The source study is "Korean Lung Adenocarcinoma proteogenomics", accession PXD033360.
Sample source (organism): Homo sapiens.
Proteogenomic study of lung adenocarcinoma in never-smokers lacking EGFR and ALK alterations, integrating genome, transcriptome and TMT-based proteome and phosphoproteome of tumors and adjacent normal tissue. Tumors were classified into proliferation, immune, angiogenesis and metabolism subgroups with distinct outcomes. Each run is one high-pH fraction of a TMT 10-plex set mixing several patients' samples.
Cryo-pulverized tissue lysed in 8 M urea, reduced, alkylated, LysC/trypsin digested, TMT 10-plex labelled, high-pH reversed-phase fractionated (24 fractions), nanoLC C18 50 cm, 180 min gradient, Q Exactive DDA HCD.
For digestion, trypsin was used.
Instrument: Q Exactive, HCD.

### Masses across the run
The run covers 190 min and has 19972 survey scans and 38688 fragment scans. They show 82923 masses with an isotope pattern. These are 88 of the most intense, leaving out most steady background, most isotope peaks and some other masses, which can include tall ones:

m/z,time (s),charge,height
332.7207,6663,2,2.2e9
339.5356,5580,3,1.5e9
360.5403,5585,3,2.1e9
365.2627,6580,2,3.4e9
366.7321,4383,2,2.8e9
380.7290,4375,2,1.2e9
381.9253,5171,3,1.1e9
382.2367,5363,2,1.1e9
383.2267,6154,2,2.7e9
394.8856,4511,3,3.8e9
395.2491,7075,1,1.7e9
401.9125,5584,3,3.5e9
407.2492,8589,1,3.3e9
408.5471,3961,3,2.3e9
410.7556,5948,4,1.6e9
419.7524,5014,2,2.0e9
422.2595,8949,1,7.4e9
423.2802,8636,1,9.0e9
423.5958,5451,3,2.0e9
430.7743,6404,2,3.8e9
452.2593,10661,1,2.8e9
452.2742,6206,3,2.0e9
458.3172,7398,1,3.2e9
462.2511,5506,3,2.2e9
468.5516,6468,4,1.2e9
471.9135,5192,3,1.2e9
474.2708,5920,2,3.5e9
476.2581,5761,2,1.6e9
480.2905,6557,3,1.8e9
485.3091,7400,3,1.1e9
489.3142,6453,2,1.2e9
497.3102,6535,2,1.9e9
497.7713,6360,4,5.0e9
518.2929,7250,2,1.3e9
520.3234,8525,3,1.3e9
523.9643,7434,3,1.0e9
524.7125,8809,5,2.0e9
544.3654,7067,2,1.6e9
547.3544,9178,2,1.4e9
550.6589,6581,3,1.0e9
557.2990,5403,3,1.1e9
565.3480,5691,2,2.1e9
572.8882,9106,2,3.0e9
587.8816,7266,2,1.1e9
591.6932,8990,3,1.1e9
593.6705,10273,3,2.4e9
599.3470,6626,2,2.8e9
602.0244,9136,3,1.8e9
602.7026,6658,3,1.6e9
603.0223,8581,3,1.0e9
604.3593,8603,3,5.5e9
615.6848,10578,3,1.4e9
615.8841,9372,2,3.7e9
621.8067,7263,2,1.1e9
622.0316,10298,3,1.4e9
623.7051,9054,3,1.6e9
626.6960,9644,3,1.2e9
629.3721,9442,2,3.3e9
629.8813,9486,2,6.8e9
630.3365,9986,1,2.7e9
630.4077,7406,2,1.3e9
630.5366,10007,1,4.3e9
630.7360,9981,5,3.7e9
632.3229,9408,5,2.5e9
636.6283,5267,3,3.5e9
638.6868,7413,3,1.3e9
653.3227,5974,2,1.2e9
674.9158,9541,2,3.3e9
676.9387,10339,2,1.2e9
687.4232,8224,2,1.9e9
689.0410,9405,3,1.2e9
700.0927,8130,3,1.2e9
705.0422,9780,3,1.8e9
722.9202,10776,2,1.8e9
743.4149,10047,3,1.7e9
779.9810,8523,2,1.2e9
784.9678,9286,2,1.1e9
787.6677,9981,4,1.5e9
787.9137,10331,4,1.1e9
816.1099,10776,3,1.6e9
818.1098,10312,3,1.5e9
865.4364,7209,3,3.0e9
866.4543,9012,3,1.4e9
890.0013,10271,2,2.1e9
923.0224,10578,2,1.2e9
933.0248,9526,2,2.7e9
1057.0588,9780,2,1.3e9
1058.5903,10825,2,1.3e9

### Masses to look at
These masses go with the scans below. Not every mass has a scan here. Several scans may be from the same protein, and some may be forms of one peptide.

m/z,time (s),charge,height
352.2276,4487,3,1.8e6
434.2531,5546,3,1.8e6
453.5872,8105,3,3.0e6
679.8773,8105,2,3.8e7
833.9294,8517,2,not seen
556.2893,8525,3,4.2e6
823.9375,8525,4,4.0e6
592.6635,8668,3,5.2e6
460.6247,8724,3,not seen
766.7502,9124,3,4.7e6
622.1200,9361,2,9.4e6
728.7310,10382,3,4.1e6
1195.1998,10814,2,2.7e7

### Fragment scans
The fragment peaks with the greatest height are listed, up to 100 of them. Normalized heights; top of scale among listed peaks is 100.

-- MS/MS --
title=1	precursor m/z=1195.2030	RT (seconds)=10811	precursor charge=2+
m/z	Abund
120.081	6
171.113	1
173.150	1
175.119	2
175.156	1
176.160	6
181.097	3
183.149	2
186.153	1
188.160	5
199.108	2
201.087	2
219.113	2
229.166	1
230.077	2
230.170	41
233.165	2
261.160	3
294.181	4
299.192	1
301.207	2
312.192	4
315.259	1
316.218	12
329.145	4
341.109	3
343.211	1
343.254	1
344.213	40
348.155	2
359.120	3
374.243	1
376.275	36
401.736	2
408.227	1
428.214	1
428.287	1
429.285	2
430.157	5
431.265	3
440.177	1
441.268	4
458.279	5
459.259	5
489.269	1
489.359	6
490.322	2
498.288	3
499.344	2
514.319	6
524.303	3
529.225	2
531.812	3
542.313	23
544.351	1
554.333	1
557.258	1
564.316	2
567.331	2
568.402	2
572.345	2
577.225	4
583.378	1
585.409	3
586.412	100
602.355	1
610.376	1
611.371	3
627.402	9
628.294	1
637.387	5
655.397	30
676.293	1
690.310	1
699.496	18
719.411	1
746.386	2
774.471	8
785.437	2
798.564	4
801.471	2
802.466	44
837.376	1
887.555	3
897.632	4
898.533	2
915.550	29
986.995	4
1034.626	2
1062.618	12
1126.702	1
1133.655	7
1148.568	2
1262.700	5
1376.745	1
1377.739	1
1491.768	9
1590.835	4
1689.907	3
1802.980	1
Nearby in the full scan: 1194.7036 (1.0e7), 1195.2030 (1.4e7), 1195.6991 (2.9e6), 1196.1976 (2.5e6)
Fragment assignments: nothing assigned
Proposed peptide: no reliable match

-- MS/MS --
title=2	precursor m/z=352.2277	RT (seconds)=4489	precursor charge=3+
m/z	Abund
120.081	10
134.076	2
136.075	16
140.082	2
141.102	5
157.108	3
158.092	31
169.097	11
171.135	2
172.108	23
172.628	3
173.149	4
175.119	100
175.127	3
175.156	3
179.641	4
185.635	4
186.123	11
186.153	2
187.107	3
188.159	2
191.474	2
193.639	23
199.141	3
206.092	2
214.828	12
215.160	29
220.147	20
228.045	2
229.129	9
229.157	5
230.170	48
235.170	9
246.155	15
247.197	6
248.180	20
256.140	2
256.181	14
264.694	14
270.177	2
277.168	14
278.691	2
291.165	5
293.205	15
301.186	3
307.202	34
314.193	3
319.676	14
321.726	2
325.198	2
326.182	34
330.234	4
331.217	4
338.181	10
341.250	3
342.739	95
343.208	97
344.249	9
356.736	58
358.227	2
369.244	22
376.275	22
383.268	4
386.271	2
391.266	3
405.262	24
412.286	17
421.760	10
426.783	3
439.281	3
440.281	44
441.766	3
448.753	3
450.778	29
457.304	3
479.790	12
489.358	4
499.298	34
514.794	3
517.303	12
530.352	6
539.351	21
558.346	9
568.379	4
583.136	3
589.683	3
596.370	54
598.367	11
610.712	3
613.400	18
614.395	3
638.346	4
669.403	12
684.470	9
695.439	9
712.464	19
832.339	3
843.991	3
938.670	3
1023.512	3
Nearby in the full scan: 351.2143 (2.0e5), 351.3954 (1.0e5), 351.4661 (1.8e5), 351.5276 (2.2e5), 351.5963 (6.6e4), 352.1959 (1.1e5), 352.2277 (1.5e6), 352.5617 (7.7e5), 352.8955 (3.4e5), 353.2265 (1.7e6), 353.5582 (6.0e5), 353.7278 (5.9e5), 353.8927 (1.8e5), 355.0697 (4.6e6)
Fragment assignments: 175.12 -> y(1); 499.30 -> y(4); 598.37 -> y(5); 669.40 -> y(6); 386.27 -> b(1); 193.64 -> b(1) 2+; 457.30 -> b(2); 229.16 -> b(2) 2+; 278.69 -> b(3) 2+; 157.11 -> y(1)-H2O; 158.09 -> y(1)-NH3; 440.28 -> b(2)-NH3; 539.35 -> b(3)-NH3; 270.18 -> b(3)-NH3 2+; 230.17 -> intact tag
Proposed peptide: (+229.16)-RAVNLPR
Estimated confidence: 0.65
Could also be: something unlisted, 0.35
Protein: Phosphatidylinositol 4-phosphate 3-kinase C2 domain-containing subunit alpha (PIK3C2A, O00443), if the peptide is right

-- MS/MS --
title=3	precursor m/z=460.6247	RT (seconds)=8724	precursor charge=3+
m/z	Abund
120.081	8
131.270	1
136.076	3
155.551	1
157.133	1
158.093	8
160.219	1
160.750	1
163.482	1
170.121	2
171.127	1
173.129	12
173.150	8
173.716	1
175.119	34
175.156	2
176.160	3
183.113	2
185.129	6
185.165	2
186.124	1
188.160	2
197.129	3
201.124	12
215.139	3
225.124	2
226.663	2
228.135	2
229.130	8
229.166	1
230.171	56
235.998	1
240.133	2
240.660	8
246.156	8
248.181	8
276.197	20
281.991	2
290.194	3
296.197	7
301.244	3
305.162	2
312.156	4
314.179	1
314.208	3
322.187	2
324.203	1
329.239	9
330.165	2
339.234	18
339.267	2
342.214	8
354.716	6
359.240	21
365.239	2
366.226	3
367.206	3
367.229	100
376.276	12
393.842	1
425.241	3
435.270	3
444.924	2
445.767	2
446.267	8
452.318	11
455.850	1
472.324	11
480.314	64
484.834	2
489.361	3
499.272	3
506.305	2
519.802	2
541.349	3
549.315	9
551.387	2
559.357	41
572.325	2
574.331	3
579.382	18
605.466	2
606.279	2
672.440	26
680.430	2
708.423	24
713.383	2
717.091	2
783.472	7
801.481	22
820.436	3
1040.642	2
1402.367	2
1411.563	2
Fragment assignments: 175.12 -> y(1); 246.16 -> y(2); 359.24 -> y(3); 472.32 -> y(4); 559.36 -> y(5); 672.44 -> y(6); 801.48 -> y(7); 367.23 -> b(1); 480.31 -> b(2); 240.66 -> b(2) 2+; 579.38 -> b(3); 290.19 -> b(3) 2+; 708.42 -> b(4); 354.72 -> b(4) 2+; 158.09 -> y(1)-NH3; 229.13 -> y(2)-NH3; 342.21 -> y(3)-NH3; 541.35 -> y(5)-H2O; 783.47 -> y(7)-H2O; 445.77 -> b(6)-H2O 2+; 339.23 -> a(1); 452.32 -> a(2); 551.39 -> a(3); 680.43 -> a(4); 157.13 -> internal LA-CO; 173.13 -> internal LS-CO; 183.11 -> internal LS-H2O; 185.13 -> internal LA; 201.12 -> internal LS; 296.20 -> internal LSI-H2O; 312.16 -> internal ELS-H2O; 314.21 -> internal LSI; 330.17 -> internal ELS; 230.17 -> intact tag
Proposed peptide: (+229.16)-HLVELSILAR
Estimated confidence: 0.99
Protein: Serine-protein kinase ATM (ATM, Q13315)

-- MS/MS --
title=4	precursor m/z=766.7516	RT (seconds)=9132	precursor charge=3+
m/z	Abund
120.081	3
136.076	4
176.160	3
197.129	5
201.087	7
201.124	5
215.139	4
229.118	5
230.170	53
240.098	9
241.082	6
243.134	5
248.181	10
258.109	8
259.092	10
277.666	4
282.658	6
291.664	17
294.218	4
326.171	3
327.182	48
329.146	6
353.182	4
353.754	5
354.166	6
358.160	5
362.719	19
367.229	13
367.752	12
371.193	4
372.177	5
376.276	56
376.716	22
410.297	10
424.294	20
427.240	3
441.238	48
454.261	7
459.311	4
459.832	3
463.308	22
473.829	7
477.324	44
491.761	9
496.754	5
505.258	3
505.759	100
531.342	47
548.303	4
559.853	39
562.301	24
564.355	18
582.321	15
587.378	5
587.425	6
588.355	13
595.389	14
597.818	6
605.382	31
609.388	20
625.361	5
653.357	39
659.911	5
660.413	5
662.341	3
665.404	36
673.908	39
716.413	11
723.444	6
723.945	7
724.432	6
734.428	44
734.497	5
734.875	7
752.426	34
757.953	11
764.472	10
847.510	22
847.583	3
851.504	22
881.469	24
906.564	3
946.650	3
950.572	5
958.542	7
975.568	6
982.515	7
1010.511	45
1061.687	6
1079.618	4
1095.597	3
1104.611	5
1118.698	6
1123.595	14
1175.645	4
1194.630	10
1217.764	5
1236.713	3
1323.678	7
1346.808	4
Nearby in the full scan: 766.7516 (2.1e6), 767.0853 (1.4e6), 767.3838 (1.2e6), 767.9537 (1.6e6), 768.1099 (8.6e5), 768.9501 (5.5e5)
Fragment assignments: 376.28 -> y(1); 477.32 -> y(2); 605.38 -> y(3); 734.43 -> y(4); 847.51 -> y(5); 975.57 -> y(6); 1104.61 -> y(7); 1175.65 -> y(8); 367.23 -> b(1); 454.26 -> b(2); 582.32 -> b(3); 291.66 -> b(3) 2+; 653.36 -> b(4); 327.18 -> b(4) 2+; 752.43 -> b(5); 376.72 -> b(5) 2+; 881.47 -> b(6); 441.24 -> b(6) 2+; 1010.51 -> b(7); 505.76 -> b(7) 2+; 1123.60 -> b(8); 562.30 -> b(8) 2+; 1194.63 -> b(9); 597.82 -> b(9) 2+; 1323.68 -> b(10); 662.34 -> b(10) 2+; 459.31 -> y(2)-H2O; 588.36 -> y(3)-NH3; 716.41 -> y(4)-H2O; 958.54 -> y(6)-NH3; 282.66 -> b(3)-H2O 2+; 496.75 -> b(7)-H2O 2+; 625.36 -> a(4); 724.43 -> a(5); 982.52 -> a(7); 1095.60 -> a(8); 201.09 -> internal AE; 201.12 -> internal VE-CO; 215.14 -> internal EL-CO; 229.12 -> internal VE; 240.10 -> internal EQ-H2O; 241.08 -> internal EE-H2O; 243.13 -> internal EL; 258.11 -> internal EQ; 259.09 -> internal EE; 329.15 -> internal AEQ; 353.18 -> internal EQL-H2O; 354.17 -> internal EEL-H2O; 358.16 -> internal VEE; 371.19 -> internal EQL; 372.18 -> internal EEL; 230.17 -> intact tag
Proposed peptide: (+229.16)-HSQAVEELAEQLEQTK(+229.16)
Estimated confidence: 0.99
Protein: Myosin-9 (MYH9, P35579)

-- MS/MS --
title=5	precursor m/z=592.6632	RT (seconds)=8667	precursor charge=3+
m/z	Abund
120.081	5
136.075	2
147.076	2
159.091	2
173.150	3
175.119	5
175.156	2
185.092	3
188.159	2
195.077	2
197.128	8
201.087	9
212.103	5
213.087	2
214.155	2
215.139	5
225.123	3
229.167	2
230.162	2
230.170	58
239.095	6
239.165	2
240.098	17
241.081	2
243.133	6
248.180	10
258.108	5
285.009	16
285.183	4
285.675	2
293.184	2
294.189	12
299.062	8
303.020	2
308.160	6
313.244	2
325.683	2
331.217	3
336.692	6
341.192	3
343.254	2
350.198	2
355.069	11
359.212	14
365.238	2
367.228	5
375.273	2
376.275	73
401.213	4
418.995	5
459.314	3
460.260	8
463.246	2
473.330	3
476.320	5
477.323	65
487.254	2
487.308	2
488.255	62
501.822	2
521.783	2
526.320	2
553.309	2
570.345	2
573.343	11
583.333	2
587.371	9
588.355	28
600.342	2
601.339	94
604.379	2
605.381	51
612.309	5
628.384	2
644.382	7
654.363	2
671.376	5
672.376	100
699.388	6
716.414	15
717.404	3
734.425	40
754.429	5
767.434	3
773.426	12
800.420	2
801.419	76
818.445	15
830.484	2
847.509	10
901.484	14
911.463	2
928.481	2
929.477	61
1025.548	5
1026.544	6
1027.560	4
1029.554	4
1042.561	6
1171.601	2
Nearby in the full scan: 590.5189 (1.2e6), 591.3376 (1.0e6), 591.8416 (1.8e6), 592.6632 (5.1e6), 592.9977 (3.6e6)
Relative to scan 4, the neutral mass is about 522.27 Da lighter. The peaks in common include scan 4's y(1), y(2), y(3), y(4) and y(5). Shifted by that mass: that scan's b(6) to 359.21 (b(1) here), b(7) to 488.26 (b(2) here), b(8) to 601.34 (b(3) here), b(9) to 672.38 (b(4) here), b(10) to 801.42 (b(5) here).
Fragment assignments: 376.28 -> y(1); 477.32 -> y(2); 239.17 -> y(2) 2+; 605.38 -> y(3); 734.43 -> y(4); 847.51 -> y(5); 359.21 -> b(1); 488.26 -> b(2); 601.34 -> b(3); 672.38 -> b(4); 801.42 -> b(5); 929.48 -> b(6); 1042.56 -> b(7); 1171.60 -> b(8); 459.31 -> y(2)-H2O; 230.16 -> y(2)-H2O 2+; 587.37 -> y(3)-H2O; 588.36 -> y(3)-NH3; 294.19 -> y(3)-H2O 2+; 716.41 -> y(4)-H2O; 717.40 -> y(4)-NH3; 830.48 -> y(5)-NH3; 583.33 -> b(3)-H2O; 654.36 -> b(4)-H2O; 911.46 -> b(6)-H2O; 331.22 -> a(1); 460.26 -> a(2); 573.34 -> a(3); 644.38 -> a(4); 773.43 -> a(5); 901.48 -> a(6); 201.09 -> internal AE; 215.14 -> internal EL-CO; 225.12 -> internal EL-H2O; 240.10 -> internal EQ-H2O; 243.13 -> internal EL; 258.11 -> internal EQ; 230.17 -> intact tag
Proposed peptide: (+229.16)-EELAEQLEQTK(+229.16)
Estimated confidence: 0.99
Protein: Myosin-9 (MYH9, P35579)

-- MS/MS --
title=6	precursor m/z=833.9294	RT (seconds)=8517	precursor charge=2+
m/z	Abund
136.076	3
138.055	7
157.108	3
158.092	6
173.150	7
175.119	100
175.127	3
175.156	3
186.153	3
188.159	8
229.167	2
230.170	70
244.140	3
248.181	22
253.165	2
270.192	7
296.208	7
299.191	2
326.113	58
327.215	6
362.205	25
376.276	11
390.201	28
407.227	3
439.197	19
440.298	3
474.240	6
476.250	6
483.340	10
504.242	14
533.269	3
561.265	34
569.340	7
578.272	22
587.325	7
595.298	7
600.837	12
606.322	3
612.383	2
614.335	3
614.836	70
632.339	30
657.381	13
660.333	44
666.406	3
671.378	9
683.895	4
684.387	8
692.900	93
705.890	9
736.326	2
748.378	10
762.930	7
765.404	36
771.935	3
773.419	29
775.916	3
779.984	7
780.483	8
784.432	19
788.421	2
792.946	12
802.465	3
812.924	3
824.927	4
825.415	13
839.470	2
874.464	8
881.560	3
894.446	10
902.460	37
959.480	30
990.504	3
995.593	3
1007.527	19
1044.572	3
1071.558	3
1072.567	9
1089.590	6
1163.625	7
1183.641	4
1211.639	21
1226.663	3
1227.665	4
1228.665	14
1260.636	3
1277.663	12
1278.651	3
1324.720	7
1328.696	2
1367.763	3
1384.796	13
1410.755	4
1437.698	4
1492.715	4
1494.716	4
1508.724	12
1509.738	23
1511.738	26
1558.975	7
Fragment assignments: 175.12 -> y(1); 326.11 -> y(2); 439.20 -> y(3); 595.30 -> y(4); 765.40 -> y(6); 894.45 -> y(7); 1007.53 -> y(8); 1163.63 -> y(10); 1277.66 -> y(11); 390.20 -> b(1); 504.24 -> b(2); 561.27 -> b(3); 660.33 -> b(4); 773.42 -> b(5); 902.46 -> b(6); 959.48 -> b(7); 1072.57 -> b(8); 1228.67 -> b(9); 614.84 -> b(9) 2+; 671.38 -> b(10) 2+; 157.11 -> y(1)-H2O; 158.09 -> y(1)-NH3; 578.27 -> y(4)-NH3; 748.38 -> y(6)-NH3; 990.50 -> y(8)-NH3; 1260.64 -> y(11)-NH3; 1211.64 -> b(9)-NH3; 606.32 -> b(9)-NH3 2+; 1324.72 -> b(10)-NH3; 362.21 -> a(1); 476.25 -> a(2); 533.27 -> a(3); 632.34 -> a(4); 874.46 -> a(6); 1044.57 -> a(8); 824.93 -> precursor-H2O 2+; 825.42 -> precursor-NH3 2+; 270.19 -> internal IR; 327.22 -> internal GIR; 440.30 -> internal GIRI; 230.17 -> intact tag
Proposed peptide: (+229.16)-C(+57.02)NGVLEGIRIC(+47.98)R
Estimated confidence: 0.90
Protein: Myosin-9 (MYH9, P35579) (or a close relative)

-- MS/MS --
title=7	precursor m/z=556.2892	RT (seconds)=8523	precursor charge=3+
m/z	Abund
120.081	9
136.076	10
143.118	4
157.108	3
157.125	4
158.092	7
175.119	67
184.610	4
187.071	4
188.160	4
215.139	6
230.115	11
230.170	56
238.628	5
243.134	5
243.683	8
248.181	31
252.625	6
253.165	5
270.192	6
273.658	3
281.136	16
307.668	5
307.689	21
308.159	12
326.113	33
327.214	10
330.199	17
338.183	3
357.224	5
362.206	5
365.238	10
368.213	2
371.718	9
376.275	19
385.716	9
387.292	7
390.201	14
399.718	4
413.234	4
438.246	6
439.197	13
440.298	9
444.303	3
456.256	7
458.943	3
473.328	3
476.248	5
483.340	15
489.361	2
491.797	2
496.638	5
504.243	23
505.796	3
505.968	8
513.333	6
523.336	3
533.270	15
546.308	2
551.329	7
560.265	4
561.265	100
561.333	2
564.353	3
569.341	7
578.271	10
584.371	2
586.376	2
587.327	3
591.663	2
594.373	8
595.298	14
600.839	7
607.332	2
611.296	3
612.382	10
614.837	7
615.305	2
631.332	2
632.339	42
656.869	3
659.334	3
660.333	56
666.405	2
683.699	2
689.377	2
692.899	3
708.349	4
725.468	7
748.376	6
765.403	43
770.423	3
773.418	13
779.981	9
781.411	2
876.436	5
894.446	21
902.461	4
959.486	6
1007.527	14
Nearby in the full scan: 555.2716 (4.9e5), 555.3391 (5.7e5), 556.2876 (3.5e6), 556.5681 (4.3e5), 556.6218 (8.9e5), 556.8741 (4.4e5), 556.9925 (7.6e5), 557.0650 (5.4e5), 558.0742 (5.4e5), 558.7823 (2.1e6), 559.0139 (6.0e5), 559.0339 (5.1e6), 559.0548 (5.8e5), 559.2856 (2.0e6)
Same neutral mass as scan 6, at another charge and at about the same time. Shared peaks include scan 6's b(9) 2+, y(1), y(2), y(3), y(4), y(6), y(7) and y(8).
Fragment assignments: 175.12 -> y(1); 326.11 -> y(2); 439.20 -> y(3); 595.30 -> y(4); 765.40 -> y(6); 894.45 -> y(7); 1007.53 -> y(8); 390.20 -> b(1); 504.24 -> b(2); 561.27 -> b(3); 660.33 -> b(4); 773.42 -> b(5); 902.46 -> b(6); 959.49 -> b(7); 614.84 -> b(9) 2+; 157.11 -> y(1)-H2O; 158.09 -> y(1)-NH3; 578.27 -> y(4)-NH3; 748.38 -> y(6)-NH3; 876.44 -> y(7)-H2O; 362.21 -> a(1); 476.25 -> a(2); 533.27 -> a(3); 632.34 -> a(4); 187.07 -> internal EG; 215.14 -> internal LE-CO; 243.13 -> internal LE; 270.19 -> internal IR; 327.21 -> internal GIR; 440.30 -> internal GIRI; 456.26 -> internal EGIR; 230.17 -> intact tag
Proposed peptide: (+229.16)-C(+57.02)NGVLEGIRIC(+47.98)R
Estimated confidence: 0.90
Protein: Myosin-9 (MYH9, P35579) (or a close relative)

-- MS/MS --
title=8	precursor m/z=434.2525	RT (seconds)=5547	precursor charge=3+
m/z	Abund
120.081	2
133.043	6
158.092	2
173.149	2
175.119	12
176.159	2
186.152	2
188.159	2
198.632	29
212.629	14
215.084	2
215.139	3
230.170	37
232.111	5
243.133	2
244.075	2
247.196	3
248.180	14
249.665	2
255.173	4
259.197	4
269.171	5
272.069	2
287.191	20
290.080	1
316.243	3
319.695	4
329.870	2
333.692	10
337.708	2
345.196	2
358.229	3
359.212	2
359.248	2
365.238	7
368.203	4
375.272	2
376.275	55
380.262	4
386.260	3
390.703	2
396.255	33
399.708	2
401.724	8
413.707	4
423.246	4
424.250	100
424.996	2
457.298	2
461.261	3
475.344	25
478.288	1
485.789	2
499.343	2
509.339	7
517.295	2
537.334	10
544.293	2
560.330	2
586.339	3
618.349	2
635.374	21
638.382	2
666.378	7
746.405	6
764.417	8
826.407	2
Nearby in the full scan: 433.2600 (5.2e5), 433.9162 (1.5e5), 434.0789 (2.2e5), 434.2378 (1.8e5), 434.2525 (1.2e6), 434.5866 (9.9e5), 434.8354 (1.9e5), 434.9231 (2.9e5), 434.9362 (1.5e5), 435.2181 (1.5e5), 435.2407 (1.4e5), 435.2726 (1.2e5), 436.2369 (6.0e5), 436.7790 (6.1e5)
Fragment assignments: 376.28 -> y(1); 475.34 -> y(2); 635.37 -> y(3); 764.42 -> y(4); 287.19 -> b(1); 424.25 -> b(2); 212.63 -> b(2) 2+; 537.33 -> b(3); 269.17 -> b(3) 2+; 666.38 -> b(4); 333.69 -> b(4) 2+; 826.41 -> b(5); 413.71 -> b(5) 2+; 359.25 -> y(1)-NH3; 618.35 -> y(3)-NH3; 746.41 -> y(4)-H2O; 259.20 -> a(1); 396.26 -> a(2); 509.34 -> a(3); 638.38 -> a(4); 215.14 -> internal LE-CO; 243.13 -> internal LE; 272.07 -> internal EC(+57.02)-H2O; 290.08 -> internal EC(+57.02); 133.04 -> Imm-C(cam); 230.17 -> intact tag
Proposed peptide: (+229.16)-GHLEC(+57.02)VK(+229.16)
Estimated confidence: 0.99
Protein: Kinase D-interacting substrate of 220 kDa (KIDINS220, Q9ULH0)

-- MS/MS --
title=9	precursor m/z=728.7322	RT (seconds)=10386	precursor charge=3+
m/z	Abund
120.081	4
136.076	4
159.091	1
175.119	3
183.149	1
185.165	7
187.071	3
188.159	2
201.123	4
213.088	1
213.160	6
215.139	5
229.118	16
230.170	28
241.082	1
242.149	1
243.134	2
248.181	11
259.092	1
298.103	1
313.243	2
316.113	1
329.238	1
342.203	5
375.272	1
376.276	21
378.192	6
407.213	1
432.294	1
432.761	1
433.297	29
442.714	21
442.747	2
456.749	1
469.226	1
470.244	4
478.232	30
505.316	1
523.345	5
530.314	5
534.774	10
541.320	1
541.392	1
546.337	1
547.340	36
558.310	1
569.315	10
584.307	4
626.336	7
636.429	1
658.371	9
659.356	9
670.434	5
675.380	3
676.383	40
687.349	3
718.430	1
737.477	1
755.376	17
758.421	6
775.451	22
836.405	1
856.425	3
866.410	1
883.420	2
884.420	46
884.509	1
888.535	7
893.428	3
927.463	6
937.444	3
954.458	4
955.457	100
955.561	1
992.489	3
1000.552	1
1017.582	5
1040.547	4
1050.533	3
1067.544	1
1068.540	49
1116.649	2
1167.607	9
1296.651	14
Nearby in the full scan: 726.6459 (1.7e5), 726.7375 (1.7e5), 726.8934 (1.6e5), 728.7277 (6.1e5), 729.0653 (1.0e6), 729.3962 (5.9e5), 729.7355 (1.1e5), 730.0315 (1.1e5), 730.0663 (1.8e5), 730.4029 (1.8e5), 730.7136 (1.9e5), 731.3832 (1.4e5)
Fragment assignments: 376.28 -> y(1); 433.30 -> y(2); 547.34 -> y(3); 676.38 -> y(4); 775.45 -> y(5); 888.54 -> y(6); 1017.58 -> y(7); 1116.65 -> y(8); 470.24 -> b(2); 569.32 -> b(3); 626.34 -> b(4); 755.38 -> b(5); 884.42 -> b(6); 955.46 -> b(7); 1068.54 -> b(8); 1167.61 -> b(9); 1296.65 -> b(10); 530.31 -> y(3)-NH3; 658.37 -> y(4)-H2O; 659.36 -> y(4)-NH3; 758.42 -> y(5)-NH3; 1000.55 -> y(7)-NH3; 866.41 -> b(6)-H2O; 937.44 -> b(7)-H2O; 1050.53 -> b(8)-H2O; 541.32 -> a(3); 856.43 -> a(6); 927.46 -> a(7); 1040.55 -> a(8); 185.17 -> internal IV-CO; 187.07 -> internal GE; 201.12 -> internal EV-CO; 213.16 -> internal IV; 215.14 -> internal EL-CO; 229.12 -> internal EV; 241.08 -> internal EE-H2O; 243.13 -> internal EL; 259.09 -> internal EE; 298.10 -> internal GEE-H2O; 316.11 -> internal GEE; 342.20 -> internal IVE; 230.17 -> intact tag
Proposed peptide: (+229.16)-E(-18.01)EVGEEAIVELVENGK(+229.16)
Estimated confidence: 0.45
Could also be: (+229.16)-EE(-18.01)VGEEAIVELVENGK(+229.16), 0.45
The fragments leave the site open.
Protein: Myosin-9 (MYH9, P35579)

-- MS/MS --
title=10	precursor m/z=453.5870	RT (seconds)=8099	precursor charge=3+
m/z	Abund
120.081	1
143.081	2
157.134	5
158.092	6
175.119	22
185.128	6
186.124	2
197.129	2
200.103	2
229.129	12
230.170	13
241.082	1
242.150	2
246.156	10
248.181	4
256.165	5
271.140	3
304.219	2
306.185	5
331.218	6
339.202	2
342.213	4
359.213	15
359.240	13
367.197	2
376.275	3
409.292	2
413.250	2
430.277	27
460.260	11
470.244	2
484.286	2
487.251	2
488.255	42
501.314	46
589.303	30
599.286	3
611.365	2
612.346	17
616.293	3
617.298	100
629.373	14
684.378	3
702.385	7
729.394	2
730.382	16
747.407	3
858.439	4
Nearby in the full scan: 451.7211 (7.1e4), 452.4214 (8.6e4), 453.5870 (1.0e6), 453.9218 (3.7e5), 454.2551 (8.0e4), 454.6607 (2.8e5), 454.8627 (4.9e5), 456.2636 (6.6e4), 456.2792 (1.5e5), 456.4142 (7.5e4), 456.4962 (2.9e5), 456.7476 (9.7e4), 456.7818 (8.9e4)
Fragment assignments: 175.12 -> y(1); 246.16 -> y(2); 359.24 -> y(3); 430.28 -> y(4); 501.31 -> y(5); 629.37 -> y(6); 359.21 -> b(1); 488.26 -> b(2); 617.30 -> b(3); 730.38 -> b(4); 858.44 -> b(5); 158.09 -> y(1)-NH3; 229.13 -> y(2)-NH3; 342.21 -> y(3)-NH3; 413.25 -> y(4)-NH3; 484.29 -> y(5)-NH3; 612.35 -> y(6)-NH3; 470.24 -> b(2)-H2O; 599.29 -> b(3)-H2O; 331.22 -> a(1); 460.26 -> a(2); 589.30 -> a(3); 702.39 -> a(4); 143.08 -> internal AA; 157.13 -> internal AL-CO; 185.13 -> internal AL; 200.10 -> internal QA; 242.15 -> internal LQ; 256.17 -> internal AAL; 271.14 -> internal QAA; 230.17 -> intact tag
Proposed peptide: (+229.16)-EEELQAALAR
Estimated confidence: 0.99
Protein: Myosin-9 (MYH9, P35579) (or a close relative)

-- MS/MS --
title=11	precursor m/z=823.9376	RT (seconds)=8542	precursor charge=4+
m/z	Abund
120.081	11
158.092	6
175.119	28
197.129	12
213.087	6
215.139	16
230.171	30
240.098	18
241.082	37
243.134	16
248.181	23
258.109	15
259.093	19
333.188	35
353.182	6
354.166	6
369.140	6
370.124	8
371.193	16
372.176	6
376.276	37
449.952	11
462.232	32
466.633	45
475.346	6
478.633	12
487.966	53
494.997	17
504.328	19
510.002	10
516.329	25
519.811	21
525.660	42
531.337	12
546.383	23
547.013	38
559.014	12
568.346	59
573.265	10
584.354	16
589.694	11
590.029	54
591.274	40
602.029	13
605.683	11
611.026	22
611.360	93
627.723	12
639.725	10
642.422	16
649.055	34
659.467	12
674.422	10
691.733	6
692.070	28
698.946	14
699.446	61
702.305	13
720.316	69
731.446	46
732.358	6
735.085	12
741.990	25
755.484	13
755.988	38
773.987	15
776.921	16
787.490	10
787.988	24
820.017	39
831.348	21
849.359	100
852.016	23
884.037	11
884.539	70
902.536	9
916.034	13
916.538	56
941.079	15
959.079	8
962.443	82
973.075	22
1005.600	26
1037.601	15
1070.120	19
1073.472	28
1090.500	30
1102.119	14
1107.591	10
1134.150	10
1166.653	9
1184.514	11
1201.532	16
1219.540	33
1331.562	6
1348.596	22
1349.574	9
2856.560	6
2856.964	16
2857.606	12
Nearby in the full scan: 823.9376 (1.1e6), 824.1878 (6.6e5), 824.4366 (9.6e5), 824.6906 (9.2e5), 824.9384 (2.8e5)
Fragment assignments: 175.12 -> y(1); 333.19 -> y(3); 462.23 -> y(4); 591.27 -> y(5); 720.32 -> y(6); 849.36 -> y(7); 962.44 -> y(8); 1090.50 -> y(9); 1219.54 -> y(10); 1348.60 -> y(11); 674.42 -> b(5) 2+; 449.95 -> b(5) 3+; 731.45 -> b(6) 2+; 487.97 -> b(6) 3+; 787.99 -> b(7) 2+; 525.66 -> b(7) 3+; 852.02 -> b(8) 2+; 568.35 -> b(8) 3+; 916.54 -> b(9) 2+; 611.36 -> b(9) 3+; 973.08 -> b(10) 2+; 649.06 -> b(10) 3+; 1037.60 -> b(11) 2+; 692.07 -> b(11) 3+; 1102.12 -> b(12) 2+; 735.09 -> b(12) 3+; 158.09 -> y(1)-NH3; 573.27 -> y(5)-H2O; 702.31 -> y(6)-H2O; 831.35 -> y(7)-H2O; 1073.47 -> y(9)-NH3; 1201.53 -> y(10)-H2O; 1331.56 -> y(11)-NH3; 215.14 -> internal EL-CO; 240.10 -> internal QE-H2O; 241.08 -> internal EE-H2O; 243.13 -> internal EL; 258.11 -> internal QE; 259.09 -> internal EE; 353.18 -> internal IQE-H2O; 354.17 -> internal ELE-H2O; 371.19 -> internal IQE; 372.18 -> internal ELE; 230.17 -> intact tag
Proposed peptide: (+229.16)-K(+229.16)K(+229.16)M(+15.99)QQNIQELEEQLEEEESAR
Estimated confidence: 0.99
Protein: Myosin-9 (MYH9, P35579)

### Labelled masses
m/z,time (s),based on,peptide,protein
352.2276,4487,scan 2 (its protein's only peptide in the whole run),(+229.16)-RAVNLPR (uncertain),"PIK3C2A, if the peptide is right (rests on one peptide)"
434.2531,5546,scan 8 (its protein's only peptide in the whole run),(+229.16)-GHLEC(+57.02)VK(+229.16),KIDINS220 (rests on one peptide)
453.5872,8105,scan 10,(+229.16)-EEELQAALAR,MYH9 (or a close relative)
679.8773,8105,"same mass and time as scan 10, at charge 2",(+229.16)-EEELQAALAR,MYH9 (or a close relative)
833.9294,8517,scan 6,(+229.16)-C(+57.02)NGVLEGIRIC(+47.98)R,MYH9 (or a close relative)
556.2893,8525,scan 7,(+229.16)-C(+57.02)NGVLEGIRIC(+47.98)R,MYH9 (or a close relative)
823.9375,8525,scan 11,(+229.16)-K(+229.16)K(+229.16)M(+15.99)QQNIQELEEQLEEEESAR,MYH9
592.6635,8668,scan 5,(+229.16)-EELAEQLEQTK(+229.16),MYH9
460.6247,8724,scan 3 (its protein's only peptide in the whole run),(+229.16)-HLVELSILAR,ATM (rests on one peptide)
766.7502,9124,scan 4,(+229.16)-HSQAVEELAEQLEQTK(+229.16),MYH9
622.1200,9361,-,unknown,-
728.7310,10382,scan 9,(+229.16)-E(-18.01)EVGEEAIVELVENGK(+229.16) (site uncertain),MYH9
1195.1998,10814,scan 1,unknown,-

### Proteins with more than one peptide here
- Scans 4, 5, 6, 7, 9, 10 and 11: 6 peptides of Myosin-9 (MYH9, P35579). These scans cover residues 48-63, 694-705, 939-959, 1082-1091 and 1194-1209 of its 1960 residues. 2 of the peptides could also come from a close relative.